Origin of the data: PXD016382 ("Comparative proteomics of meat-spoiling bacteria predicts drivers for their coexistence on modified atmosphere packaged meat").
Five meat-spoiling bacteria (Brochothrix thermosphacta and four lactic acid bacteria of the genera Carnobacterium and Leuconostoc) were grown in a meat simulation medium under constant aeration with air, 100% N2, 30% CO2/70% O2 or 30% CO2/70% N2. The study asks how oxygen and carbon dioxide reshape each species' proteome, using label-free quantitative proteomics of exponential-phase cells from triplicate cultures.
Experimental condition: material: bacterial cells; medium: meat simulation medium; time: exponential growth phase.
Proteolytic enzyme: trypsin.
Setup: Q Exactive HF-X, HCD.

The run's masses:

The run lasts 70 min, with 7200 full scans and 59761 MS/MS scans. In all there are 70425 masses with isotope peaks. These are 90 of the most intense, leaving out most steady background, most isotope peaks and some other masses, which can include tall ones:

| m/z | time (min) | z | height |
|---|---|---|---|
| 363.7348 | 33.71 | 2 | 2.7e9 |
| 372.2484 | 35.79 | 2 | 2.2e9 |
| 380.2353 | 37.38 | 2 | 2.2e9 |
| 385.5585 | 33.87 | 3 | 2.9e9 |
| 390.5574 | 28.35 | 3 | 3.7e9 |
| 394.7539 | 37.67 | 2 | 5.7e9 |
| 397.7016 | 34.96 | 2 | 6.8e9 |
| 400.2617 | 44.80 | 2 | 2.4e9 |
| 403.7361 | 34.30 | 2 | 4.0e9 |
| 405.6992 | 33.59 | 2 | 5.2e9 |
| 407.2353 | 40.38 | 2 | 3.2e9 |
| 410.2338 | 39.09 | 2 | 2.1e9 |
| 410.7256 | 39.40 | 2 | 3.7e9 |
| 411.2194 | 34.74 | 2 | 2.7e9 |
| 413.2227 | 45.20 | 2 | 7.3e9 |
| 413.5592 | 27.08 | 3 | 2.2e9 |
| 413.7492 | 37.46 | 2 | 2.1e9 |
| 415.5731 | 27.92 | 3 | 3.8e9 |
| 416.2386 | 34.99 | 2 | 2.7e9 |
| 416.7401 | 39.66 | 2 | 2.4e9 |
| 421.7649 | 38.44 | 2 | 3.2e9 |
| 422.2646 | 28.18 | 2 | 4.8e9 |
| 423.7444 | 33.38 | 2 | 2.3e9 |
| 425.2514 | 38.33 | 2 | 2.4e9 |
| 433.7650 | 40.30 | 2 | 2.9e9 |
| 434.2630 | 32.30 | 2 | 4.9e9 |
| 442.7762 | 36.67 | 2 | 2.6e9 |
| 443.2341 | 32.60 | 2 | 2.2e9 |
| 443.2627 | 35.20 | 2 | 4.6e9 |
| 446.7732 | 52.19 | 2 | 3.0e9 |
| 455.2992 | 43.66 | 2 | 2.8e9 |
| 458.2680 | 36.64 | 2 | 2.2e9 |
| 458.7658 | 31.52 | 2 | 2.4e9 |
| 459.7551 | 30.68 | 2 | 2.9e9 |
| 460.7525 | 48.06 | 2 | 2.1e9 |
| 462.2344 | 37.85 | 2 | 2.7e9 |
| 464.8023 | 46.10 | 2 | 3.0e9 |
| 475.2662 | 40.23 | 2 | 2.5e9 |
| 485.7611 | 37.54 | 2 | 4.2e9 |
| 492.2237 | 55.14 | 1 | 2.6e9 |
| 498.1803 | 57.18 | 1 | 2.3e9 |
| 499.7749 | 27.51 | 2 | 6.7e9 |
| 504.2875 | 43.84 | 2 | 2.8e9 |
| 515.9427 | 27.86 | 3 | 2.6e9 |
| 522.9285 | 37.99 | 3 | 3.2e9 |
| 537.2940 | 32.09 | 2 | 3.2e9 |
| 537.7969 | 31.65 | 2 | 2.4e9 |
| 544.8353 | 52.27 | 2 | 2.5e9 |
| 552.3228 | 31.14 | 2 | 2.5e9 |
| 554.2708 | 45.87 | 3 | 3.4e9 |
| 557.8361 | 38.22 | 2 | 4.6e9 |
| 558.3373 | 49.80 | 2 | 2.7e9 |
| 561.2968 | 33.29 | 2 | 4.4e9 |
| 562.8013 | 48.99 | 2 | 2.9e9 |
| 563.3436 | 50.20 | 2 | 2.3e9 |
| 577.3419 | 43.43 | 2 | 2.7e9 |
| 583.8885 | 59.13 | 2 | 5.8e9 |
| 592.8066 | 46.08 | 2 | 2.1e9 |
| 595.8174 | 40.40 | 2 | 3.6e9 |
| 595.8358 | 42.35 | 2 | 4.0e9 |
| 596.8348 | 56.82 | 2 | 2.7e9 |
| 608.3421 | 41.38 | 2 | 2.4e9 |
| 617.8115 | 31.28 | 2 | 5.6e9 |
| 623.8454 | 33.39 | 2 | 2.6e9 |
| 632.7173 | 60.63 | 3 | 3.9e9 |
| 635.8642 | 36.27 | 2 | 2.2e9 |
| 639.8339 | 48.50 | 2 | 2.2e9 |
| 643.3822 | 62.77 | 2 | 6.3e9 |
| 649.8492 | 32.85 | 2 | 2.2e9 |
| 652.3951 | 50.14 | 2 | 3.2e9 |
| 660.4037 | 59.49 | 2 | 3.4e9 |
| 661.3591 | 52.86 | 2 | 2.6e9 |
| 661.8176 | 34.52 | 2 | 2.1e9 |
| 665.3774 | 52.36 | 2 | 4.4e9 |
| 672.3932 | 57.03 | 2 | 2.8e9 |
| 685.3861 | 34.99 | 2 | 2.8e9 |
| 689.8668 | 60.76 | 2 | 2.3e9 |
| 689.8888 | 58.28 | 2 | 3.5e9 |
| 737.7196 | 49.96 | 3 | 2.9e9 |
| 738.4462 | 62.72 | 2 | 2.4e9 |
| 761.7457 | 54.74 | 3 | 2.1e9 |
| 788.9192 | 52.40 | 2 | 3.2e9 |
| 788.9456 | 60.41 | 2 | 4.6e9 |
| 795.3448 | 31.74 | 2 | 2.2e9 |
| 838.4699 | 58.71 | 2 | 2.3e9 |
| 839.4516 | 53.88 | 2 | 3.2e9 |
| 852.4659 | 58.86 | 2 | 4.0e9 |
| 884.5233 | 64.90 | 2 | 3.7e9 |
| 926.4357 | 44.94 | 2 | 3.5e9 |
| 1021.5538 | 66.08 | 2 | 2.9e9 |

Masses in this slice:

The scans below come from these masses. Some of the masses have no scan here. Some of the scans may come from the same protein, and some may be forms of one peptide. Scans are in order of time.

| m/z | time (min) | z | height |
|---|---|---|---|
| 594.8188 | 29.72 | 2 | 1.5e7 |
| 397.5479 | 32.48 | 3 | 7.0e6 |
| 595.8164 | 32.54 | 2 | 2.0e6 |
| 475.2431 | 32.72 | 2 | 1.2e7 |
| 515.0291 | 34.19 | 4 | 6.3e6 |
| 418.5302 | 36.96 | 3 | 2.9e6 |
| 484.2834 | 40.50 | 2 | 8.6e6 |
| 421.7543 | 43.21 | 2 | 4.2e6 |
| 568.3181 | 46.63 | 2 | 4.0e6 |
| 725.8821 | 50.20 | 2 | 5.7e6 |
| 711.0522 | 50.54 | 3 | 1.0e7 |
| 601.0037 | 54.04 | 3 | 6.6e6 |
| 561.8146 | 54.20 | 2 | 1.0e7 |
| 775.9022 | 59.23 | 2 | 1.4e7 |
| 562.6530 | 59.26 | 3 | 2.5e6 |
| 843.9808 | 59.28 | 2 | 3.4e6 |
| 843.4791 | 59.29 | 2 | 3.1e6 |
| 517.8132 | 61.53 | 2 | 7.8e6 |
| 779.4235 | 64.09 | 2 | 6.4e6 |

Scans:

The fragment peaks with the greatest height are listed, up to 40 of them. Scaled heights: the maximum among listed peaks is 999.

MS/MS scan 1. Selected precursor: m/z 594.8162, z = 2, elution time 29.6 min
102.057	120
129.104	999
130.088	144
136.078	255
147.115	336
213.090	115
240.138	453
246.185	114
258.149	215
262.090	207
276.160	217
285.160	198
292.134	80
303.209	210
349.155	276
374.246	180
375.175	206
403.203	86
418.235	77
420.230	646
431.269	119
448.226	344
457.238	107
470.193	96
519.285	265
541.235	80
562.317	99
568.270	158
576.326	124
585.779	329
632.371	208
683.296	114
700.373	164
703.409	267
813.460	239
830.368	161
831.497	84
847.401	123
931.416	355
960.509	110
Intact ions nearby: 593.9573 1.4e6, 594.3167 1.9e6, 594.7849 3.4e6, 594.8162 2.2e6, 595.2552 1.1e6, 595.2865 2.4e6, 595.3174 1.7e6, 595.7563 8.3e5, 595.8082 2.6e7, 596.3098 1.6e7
Fragment ions: none made
Proposed peptides: unidentified

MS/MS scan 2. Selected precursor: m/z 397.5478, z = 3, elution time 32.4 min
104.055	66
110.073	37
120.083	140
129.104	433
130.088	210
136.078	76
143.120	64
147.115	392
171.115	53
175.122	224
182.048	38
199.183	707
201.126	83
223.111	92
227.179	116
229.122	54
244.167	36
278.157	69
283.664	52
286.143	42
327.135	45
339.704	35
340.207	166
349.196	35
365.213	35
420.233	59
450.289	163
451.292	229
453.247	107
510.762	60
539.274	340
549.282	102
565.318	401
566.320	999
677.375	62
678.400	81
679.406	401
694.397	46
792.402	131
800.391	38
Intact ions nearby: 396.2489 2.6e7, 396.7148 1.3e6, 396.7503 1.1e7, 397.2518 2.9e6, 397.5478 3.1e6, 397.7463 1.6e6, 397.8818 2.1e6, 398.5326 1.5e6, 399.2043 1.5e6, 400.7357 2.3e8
Fragment ions: 129.10 is y1-H2O | 147.12 is y1 | 539.27 is y10++ | 130.09 is y1-NH3 | 792.40 is y7 | 453.25 is y8++ | 549.28 is y5 | 278.16 is y2 | 104.06 is immonium M | 143.12 is a2 | 677.38 is y6 | 510.76 is y9++ | 420.23 is y4 | 171.12 is b2 | 286.14 is b3 | 349.20 is y3
Proposed peptides:
1. LGDIDKEAAMK, probability 99%

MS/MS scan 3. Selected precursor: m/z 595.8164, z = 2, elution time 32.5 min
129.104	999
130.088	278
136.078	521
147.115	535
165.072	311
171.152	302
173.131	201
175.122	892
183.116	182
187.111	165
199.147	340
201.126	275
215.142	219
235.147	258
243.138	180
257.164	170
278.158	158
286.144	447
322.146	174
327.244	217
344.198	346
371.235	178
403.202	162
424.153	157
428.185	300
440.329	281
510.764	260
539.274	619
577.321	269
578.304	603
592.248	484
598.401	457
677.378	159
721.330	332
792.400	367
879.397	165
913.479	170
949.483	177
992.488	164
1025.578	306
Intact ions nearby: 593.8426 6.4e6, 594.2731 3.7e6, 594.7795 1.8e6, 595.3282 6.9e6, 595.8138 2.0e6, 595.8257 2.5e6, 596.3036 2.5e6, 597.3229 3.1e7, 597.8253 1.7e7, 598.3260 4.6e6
The same neutral mass as scan 2, in a different charge state and at about the same time. Shared peaks include that scan's b3, y1, y2, y6, y7, y9++ and y10++.
Fragment ions: 129.10 is y1-H2O | 539.27 is y10++ | 147.12 is y1 | 286.14 is b3 | 792.40 is y7 | 130.09 is y1-NH3 | 510.76 is y9++ | 913.48 is b9 | 677.38 is y6 | 278.16 is y2
Proposed peptides:
1. LGDIDKEAAMK, probability 99%

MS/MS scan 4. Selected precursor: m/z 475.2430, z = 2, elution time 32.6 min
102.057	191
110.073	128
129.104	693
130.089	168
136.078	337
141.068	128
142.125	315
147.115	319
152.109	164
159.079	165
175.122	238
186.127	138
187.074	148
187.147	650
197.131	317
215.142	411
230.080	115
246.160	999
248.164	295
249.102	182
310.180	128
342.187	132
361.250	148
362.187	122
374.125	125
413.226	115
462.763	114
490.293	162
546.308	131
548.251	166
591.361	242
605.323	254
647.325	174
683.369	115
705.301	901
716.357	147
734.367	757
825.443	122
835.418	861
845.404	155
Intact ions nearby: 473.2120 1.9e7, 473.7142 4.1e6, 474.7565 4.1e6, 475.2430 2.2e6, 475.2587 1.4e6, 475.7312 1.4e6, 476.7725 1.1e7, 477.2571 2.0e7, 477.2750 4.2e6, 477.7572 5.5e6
Fragment ions: 129.10 is y1-H2O | 136.08 is immonium Y | 147.12 is y1 | 591.36 is y5 | 102.06 is immonium E | 130.09 is y1-NH3 | 310.18 is y2 | 230.08 is b2
Proposed peptides:
1. NDEPALYK, probability 99%

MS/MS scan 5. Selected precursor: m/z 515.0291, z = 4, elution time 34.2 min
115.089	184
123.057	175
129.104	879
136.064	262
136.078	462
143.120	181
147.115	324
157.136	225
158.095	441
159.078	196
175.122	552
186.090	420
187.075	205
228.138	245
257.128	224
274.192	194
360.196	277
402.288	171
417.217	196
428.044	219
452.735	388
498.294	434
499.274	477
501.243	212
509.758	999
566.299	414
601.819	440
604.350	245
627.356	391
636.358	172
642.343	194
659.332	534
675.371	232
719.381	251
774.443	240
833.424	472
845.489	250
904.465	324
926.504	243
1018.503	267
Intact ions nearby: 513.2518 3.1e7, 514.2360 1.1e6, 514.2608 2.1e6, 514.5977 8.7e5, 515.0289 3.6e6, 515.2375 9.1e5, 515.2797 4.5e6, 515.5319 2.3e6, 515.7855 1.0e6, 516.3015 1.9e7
Fragment ions: 509.76 is y9++ | 175.12 is y1 | 659.33 is y12++ | 833.42 is y7 | 158.10 is y1-NH3 | 601.82 is y11++ | 186.09 is int. NA | 566.30 is y10++ | 627.36 is b5 | 452.74 is y8++ | 904.47 is y8 | 360.20 is y6++ | 1018.50 is y9 | 719.38 is y6 | 604.35 is y5 | 228.14 is int. LN | 926.50 is b8 | 501.24 is y9-NH3++ | 187.08 is int. DA | 159.08 is int. DA-CO | 417.22 is y7++ | 274.19 is y2 | 402.29 is y3
Proposed peptides:
1. LKQEQIDALNANDSDKVR, probability 99%

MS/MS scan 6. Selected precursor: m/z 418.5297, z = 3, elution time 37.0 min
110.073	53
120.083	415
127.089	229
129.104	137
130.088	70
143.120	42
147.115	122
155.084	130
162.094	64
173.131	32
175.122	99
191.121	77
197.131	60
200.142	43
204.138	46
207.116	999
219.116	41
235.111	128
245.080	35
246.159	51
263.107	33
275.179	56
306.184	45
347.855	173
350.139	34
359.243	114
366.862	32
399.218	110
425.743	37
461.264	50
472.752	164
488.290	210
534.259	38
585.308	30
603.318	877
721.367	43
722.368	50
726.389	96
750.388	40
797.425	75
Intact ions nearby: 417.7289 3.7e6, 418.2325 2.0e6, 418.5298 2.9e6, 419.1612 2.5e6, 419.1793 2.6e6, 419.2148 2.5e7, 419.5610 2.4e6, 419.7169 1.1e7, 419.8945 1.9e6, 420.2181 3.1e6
Fragment ions: 120.08 is immonium F | 147.12 is y1 | 130.09 is y1-NH3 | 110.07 is immonium H | 204.14 is y2
Proposed peptides:
1. QIFHC(cam)FGC(cam)GK, probability 60%

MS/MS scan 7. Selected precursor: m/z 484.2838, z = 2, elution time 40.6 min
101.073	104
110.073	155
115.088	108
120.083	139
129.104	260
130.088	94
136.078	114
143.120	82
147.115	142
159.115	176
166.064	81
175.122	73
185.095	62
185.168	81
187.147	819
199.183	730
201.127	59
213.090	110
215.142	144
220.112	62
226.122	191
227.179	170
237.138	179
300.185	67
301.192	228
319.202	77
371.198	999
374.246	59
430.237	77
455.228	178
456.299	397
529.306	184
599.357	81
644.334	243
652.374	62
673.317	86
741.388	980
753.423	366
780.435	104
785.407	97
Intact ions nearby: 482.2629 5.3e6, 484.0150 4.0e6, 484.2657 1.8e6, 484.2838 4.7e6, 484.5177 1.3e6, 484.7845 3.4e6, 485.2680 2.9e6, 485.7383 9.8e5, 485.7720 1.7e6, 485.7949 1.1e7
Fragment ions: 371.20 is y7++ | 741.39 is y7 | 199.18 is a2 | 129.10 is y1-H2O | 644.33 is y6 | 301.19 is y3 | 529.31 is y5 | 227.18 is b2 | 147.12 is y1 | 213.09 is int. PD | 130.09 is y1-NH3 | 430.24 is y4 | 185.10 is int. PD-CO
Proposed peptides:
1. LLPDVEGPK, probability 99%

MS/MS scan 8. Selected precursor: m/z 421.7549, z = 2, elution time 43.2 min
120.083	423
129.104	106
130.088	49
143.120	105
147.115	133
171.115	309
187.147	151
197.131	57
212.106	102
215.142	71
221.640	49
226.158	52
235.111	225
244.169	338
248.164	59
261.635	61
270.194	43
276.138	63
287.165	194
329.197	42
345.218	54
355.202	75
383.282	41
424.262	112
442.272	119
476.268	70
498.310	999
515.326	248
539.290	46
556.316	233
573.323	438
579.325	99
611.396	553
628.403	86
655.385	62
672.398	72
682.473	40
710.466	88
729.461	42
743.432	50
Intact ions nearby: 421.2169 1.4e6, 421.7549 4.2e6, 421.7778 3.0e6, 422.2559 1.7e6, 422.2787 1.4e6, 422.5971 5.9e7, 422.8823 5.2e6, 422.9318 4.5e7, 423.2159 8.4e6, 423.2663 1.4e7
Fragment ions: 573.32 is y5 | 120.08 is immonium F | 171.12 is b2 | 287.17 is y5++ | 143.12 is a2 | 672.40 is y6 | 476.27 is y4 | 743.43 is y7 | 329.20 is y3
Proposed peptides:
1. VAVPFGPR, probability 99%
Probable second peptide in the scan: RLIDIVNPTPK, 3+, precursor 422.60. Ions: 147.12 is y1 | 244.17 is y2 | 345.22 is y3 | 383.28 is b3 | 442.27 is y4 | 498.31 is b4 | 556.32 is y5 | 611.40 is b5 | 655.39 is y6 | 710.47 is b6

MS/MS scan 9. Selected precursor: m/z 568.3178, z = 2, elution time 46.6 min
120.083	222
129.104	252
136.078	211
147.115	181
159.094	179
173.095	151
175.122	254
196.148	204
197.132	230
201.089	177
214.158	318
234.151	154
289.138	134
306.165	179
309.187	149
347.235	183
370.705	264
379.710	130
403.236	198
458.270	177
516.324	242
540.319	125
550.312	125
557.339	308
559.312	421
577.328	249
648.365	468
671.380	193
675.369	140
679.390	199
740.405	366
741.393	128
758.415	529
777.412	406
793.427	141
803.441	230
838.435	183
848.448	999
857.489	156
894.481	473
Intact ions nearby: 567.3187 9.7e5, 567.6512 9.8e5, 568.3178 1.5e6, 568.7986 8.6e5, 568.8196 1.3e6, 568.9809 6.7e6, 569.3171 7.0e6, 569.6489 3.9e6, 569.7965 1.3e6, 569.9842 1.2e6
Fragment ions: 894.48 is y7 | 559.31 is precursor-H2O++ | 214.16 is a2 | 175.12 is y1 | 516.32 is y4 | 136.08 is immonium Y | 679.39 is y5 | 403.24 is y3 | 793.43 is y6
Proposed peptides:
1. QITNYLLDR, probability 99%

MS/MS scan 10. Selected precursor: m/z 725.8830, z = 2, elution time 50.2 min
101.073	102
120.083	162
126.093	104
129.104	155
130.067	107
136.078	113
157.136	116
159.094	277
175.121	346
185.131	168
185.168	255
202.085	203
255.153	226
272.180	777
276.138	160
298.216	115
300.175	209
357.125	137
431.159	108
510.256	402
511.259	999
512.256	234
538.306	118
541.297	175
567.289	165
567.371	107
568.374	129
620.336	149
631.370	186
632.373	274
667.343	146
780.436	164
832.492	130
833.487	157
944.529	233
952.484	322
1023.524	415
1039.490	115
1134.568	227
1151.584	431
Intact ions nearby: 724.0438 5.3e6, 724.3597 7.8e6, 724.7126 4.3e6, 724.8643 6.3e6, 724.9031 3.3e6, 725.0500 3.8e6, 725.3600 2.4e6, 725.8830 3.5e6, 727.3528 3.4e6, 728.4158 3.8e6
Fragment ions: 272.18 is a2 | 1151.58 is y10 | 1023.52 is y9 | 175.12 is y1 | 952.48 is y8 | 159.09 is immonium W | 1134.57 is y10-NH3 | 300.18 is b2 | 567.29 is y10-H2O++ | 780.44 is y6 | 538.31 is y4 | 136.08 is immonium Y | 101.07 is immonium Q
Proposed peptides:
1. WIQAGDIETVYR, probability 99%

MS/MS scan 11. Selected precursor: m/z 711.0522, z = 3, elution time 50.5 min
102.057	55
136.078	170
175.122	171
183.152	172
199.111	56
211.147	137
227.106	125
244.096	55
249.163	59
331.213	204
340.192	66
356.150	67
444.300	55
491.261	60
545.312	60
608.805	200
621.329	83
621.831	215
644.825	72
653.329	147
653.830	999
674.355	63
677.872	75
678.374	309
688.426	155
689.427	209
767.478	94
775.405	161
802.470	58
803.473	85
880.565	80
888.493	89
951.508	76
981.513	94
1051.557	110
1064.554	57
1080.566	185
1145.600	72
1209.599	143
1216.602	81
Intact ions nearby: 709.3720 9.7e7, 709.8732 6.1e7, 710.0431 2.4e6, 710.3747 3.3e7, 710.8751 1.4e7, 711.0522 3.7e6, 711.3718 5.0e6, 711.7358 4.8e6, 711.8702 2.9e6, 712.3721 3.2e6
Fragment ions: 175.12 is y1 | 136.08 is immonium Y | 775.41 is y6 | 1051.56 is y8 | 981.51 is b8 | 888.49 is y7 | 340.19 is int. PIE | 674.36 is y5 | 545.31 is y4 | 491.26 is b8++ | 102.06 is immonium E
Proposed peptides:
1. IDRPIEQEVYLTELEQR, probability 90%

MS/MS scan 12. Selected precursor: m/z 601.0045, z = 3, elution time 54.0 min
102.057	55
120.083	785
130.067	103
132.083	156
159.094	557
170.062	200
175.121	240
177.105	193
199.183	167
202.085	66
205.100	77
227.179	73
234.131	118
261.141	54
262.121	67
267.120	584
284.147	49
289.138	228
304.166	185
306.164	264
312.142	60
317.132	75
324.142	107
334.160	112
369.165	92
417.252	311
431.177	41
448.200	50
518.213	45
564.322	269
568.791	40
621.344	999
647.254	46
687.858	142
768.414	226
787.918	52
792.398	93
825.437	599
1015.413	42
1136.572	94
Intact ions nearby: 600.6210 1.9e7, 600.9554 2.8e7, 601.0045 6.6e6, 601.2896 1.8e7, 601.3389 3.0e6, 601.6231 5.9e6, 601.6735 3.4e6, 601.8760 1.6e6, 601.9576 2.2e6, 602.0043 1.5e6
Fragment ions: 175.12 is y1 | 199.18 is a2 | 687.86 is y11++ | 792.40 is y6 | 227.18 is b2 | 102.06 is immonium E | 787.92 is y13++
Proposed peptides:
1. IISLPEKLDPDEYIR, probability 90%

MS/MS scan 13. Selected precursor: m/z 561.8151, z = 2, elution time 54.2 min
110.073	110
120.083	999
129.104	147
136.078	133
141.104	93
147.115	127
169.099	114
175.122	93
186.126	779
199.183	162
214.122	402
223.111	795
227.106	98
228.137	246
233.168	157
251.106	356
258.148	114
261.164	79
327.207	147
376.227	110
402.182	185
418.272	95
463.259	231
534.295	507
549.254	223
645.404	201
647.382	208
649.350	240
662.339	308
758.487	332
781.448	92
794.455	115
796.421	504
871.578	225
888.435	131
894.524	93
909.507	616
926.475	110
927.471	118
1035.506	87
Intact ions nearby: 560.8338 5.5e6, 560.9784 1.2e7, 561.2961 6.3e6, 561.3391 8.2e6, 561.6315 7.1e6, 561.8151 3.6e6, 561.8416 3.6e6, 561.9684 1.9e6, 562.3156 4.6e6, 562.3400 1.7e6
Fragment ions: 120.08 is immonium F | 186.13 is a2 | 909.51 is y8 | 796.42 is y7 | 214.12 is b2 | 649.35 is y6 | 327.21 is b3 | 175.12 is y1
Proposed peptides:
1. NVLFNFAAAR, probability 90%
Probable second peptide in the scan: SYIINLSAIK, 2+, precursor 561.34. Ions: 147.12 is y1 | 251.11 is b2 | 418.27 is y4 | 645.40 is y6 | 758.49 is y7 | 871.58 is y8

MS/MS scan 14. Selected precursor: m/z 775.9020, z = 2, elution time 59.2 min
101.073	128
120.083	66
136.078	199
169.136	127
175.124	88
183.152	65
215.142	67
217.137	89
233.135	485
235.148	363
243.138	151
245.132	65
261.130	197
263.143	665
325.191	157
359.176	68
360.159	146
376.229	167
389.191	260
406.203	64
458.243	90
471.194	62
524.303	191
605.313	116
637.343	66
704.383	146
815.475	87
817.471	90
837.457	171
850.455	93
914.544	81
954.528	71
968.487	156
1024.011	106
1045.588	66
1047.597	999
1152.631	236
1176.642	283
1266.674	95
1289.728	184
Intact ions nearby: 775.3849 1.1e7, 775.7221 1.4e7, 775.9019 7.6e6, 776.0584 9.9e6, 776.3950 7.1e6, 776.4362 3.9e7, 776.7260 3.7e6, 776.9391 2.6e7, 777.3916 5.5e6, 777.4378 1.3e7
Fragment ions: 815.48 is y7 | 914.54 is y8 | 1045.59 is y9
Proposed peptides:
1. TTSSEMVDVLEAIR, probability 60%

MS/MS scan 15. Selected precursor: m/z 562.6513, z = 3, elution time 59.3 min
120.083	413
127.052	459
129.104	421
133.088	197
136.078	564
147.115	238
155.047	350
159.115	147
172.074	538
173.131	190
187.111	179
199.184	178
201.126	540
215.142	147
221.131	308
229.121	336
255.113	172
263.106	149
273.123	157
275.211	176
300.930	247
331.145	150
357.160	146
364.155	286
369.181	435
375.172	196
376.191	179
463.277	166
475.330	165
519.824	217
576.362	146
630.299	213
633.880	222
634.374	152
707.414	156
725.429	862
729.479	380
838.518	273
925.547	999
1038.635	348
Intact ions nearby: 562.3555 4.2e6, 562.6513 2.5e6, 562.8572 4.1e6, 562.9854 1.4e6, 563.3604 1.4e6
Fragment ions: 925.55 is y8 | 725.43 is y6 | 136.08 is immonium Y | 201.13 is int. LS | 172.07 is b2 | 129.10 is y1-H2O | 120.08 is immonium F | 155.05 is b2-NH3 | 1038.64 is y9 | 229.12 is int. DL | 364.16 is int. TFD | 838.52 is y7 | 147.12 is y1 | 633.88 is y11++ | 519.82 is y9++ | 630.30 is b6-H2O | 173.13 is int. LS-CO | 376.19 is int. FDL | 275.21 is y2 | 255.11 is b3-H2O | 463.28 is y8++ | 475.33 is y4 | 273.12 is b3 | 707.41 is y12++ | 263.11 is int. FD | 576.36 is y10++
Proposed peptides:
1. GNTFDLLSLYSSLKK, probability 99%

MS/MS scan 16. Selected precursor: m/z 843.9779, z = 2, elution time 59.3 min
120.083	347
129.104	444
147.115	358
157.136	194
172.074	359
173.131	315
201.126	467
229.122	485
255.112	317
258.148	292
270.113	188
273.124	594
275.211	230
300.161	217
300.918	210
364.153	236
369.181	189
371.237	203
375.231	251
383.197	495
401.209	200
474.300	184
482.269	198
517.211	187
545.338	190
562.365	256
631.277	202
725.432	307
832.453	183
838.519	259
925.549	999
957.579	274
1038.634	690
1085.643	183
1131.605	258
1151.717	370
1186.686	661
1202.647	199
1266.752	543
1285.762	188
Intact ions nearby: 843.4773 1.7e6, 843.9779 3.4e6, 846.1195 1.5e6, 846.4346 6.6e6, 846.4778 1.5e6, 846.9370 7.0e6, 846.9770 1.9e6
Fragment ions: 925.55 is y8 | 1038.63 is y9 | 273.12 is b3 | 1266.75 is y11 | 229.12 is int. DL | 201.13 is int. LS | 129.10 is y1-H2O | 1151.72 is y10 | 172.07 is b2 | 147.12 is y1 | 120.08 is immonium F | 255.11 is b3-H2O | 173.13 is int. LS-CO | 725.43 is y6 | 838.52 is y7 | 562.37 is y5 | 364.15 is int. TFD | 275.21 is y2 | 631.28 is b6-NH3 | 545.34 is y5-NH3 | 517.21 is b5-H2O
Proposed peptides:
1. GNTFDLLSLYSSLKK selected as M+1, probability 99%

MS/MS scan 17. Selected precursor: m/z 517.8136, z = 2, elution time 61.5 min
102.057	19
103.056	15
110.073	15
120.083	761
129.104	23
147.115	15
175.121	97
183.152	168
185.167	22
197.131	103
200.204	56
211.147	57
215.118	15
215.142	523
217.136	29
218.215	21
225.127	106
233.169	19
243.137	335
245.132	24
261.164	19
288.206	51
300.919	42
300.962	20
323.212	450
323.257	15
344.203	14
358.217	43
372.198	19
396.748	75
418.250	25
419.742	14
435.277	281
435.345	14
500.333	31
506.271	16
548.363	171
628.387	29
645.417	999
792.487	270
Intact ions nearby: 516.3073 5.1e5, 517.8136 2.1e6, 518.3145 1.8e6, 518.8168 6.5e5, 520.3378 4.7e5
Fragment ions: 645.42 is y5 | 120.08 is immonium F | 215.14 is a2 | 323.21 is y5++ | 243.14 is b2 | 435.28 is y3 | 792.49 is y6 | 548.36 is y4 | 183.15 is int. PI-CO | 225.13 is b2-H2O | 175.12 is y1 | 396.75 is y6++ | 211.15 is int. PI | 288.21 is y2 | 358.22 is int. LFP | 217.14 is int. FP-CO | 628.39 is y5-NH3 | 418.25 is y3-NH3 | 245.13 is int. FP | 233.17 is int. LF-CO | 102.06 is a1 | 372.20 is b3-H2O | 261.16 is int. LF
Proposed peptides:
1. ELFPIFIR, probability 99%

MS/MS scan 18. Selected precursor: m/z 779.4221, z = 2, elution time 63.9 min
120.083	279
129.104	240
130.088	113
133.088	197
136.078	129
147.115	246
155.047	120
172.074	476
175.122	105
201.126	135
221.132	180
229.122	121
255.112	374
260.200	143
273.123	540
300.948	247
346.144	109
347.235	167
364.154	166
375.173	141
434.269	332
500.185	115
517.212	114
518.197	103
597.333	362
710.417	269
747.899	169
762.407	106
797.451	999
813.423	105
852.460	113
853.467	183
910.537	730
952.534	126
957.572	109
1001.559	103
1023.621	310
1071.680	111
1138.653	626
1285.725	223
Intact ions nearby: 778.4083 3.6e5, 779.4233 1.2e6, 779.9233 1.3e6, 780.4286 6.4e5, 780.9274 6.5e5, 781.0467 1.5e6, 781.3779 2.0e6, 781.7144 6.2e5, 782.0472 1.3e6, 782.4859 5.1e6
Against scan 15, the neutral mass is about 128.10 Da lighter. Recurring here: that scan's b2, b3 and y1. Shifted by that mass: that scan's y4 to 347.24 (y3 here), y6 to 597.33 (y5 here), y7 to 710.42 (y6 here), y8 to 797.45 (y7 here), y9 to 910.54 (y8 here).
Fragment ions: 797.45 is y7 | 910.54 is y8 | 1138.65 is y10 | 273.12 is b3 | 172.07 is b2 | 255.11 is b3-H2O | 597.33 is y5 | 434.27 is y4 | 1023.62 is y9 | 120.08 is immonium F | 710.42 is y6 | 147.12 is y1 | 129.10 is y1-H2O | 1285.73 is y11 | 347.24 is y3 | 364.15 is int. TFD | 260.20 is y2 | 201.13 is int. LS | 136.08 is immonium Y | 229.12 is int. DL | 155.05 is b2-NH3 | 517.21 is b5-H2O | 130.09 is y1-NH3 | 346.14 is int. TFD-H2O | 518.20 is b5-NH3
Proposed peptides:
1. GNTFDLLSLYSSLK, probability 99%

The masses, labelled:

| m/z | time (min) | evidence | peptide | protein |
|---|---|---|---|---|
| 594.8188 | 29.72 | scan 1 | unknown | - |
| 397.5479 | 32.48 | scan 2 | LGDIDKEAAMK | Heptaprenyl diphosphate synthase (A0A1D2L037) |
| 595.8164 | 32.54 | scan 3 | LGDIDKEAAMK | Heptaprenyl diphosphate synthase (A0A1D2L037) |
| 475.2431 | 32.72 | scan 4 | NDEPALYK | gntK |
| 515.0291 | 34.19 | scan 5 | LKQEQIDALNANDSDKVR | dnaG |
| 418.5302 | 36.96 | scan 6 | QIFHC(cam)FGC(cam)GK (uncertain) | dnaG, if the peptide is right |
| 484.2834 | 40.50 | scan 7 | LLPDVEGPK | dnaG |
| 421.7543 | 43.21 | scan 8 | VAVPFGPR | priA |
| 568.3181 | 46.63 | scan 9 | QITNYLLDR | Heptaprenyl diphosphate synthase (A0A1D2L037) |
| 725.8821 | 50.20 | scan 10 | WIQAGDIETVYR | priA |
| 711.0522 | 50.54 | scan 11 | IDRPIEQEVYLTELEQR | dnaG |
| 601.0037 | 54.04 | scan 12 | IISLPEKLDPDEYIR | dnaG |
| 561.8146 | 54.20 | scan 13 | NVLFNFAAAR | dnaG |
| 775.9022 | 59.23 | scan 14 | TTSSEMVDVLEAIR (uncertain) | Heptaprenyl diphosphate synthase (A0A1D2L037), if the peptide is right |
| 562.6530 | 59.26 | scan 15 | GNTFDLLSLYSSLKK | Heptaprenyl diphosphate synthase (A0A1D2L037) |
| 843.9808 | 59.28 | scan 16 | GNTFDLLSLYSSLKK selected as M+1 | Heptaprenyl diphosphate synthase (A0A1D2L037) |
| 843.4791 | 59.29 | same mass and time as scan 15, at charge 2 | GNTFDLLSLYSSLKK | Heptaprenyl diphosphate synthase (A0A1D2L037) |
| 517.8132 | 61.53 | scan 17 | ELFPIFIR | gntK |
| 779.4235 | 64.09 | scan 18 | GNTFDLLSLYSSLK | Heptaprenyl diphosphate synthase (A0A1D2L037) |

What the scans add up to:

- Scans 2, 3, 9, 15, 16 and 18: 4 peptides of Heptaprenyl diphosphate synthase (CNY62_09835, A0A1D2L037). These scans cover residues 6-20, 67-77 and 318-326 of its 328 residues. Scan 14 may belong here too.
- Scans 4 and 17: 2 peptides of Gluconate kinase (gntK, A0A2X0QPB6). These scans cover residues 146-153 and 482-489 of its 510 residues.
- Scans 5, 7, 11, 12 and 13: 5 peptides of DNA primase (dnaG, A0A2X0PY11). These scans cover residues 230-238, 252-261, 344-358, 410-426 and 572-589 of its 605 residues. Scan 6 may belong here too.
- Scans 8 and 10: 2 peptides of Replication restart protein PriA (priA, A0A1D2LDI7). These scans cover residues 38-45 and 155-166 of its 802 residues.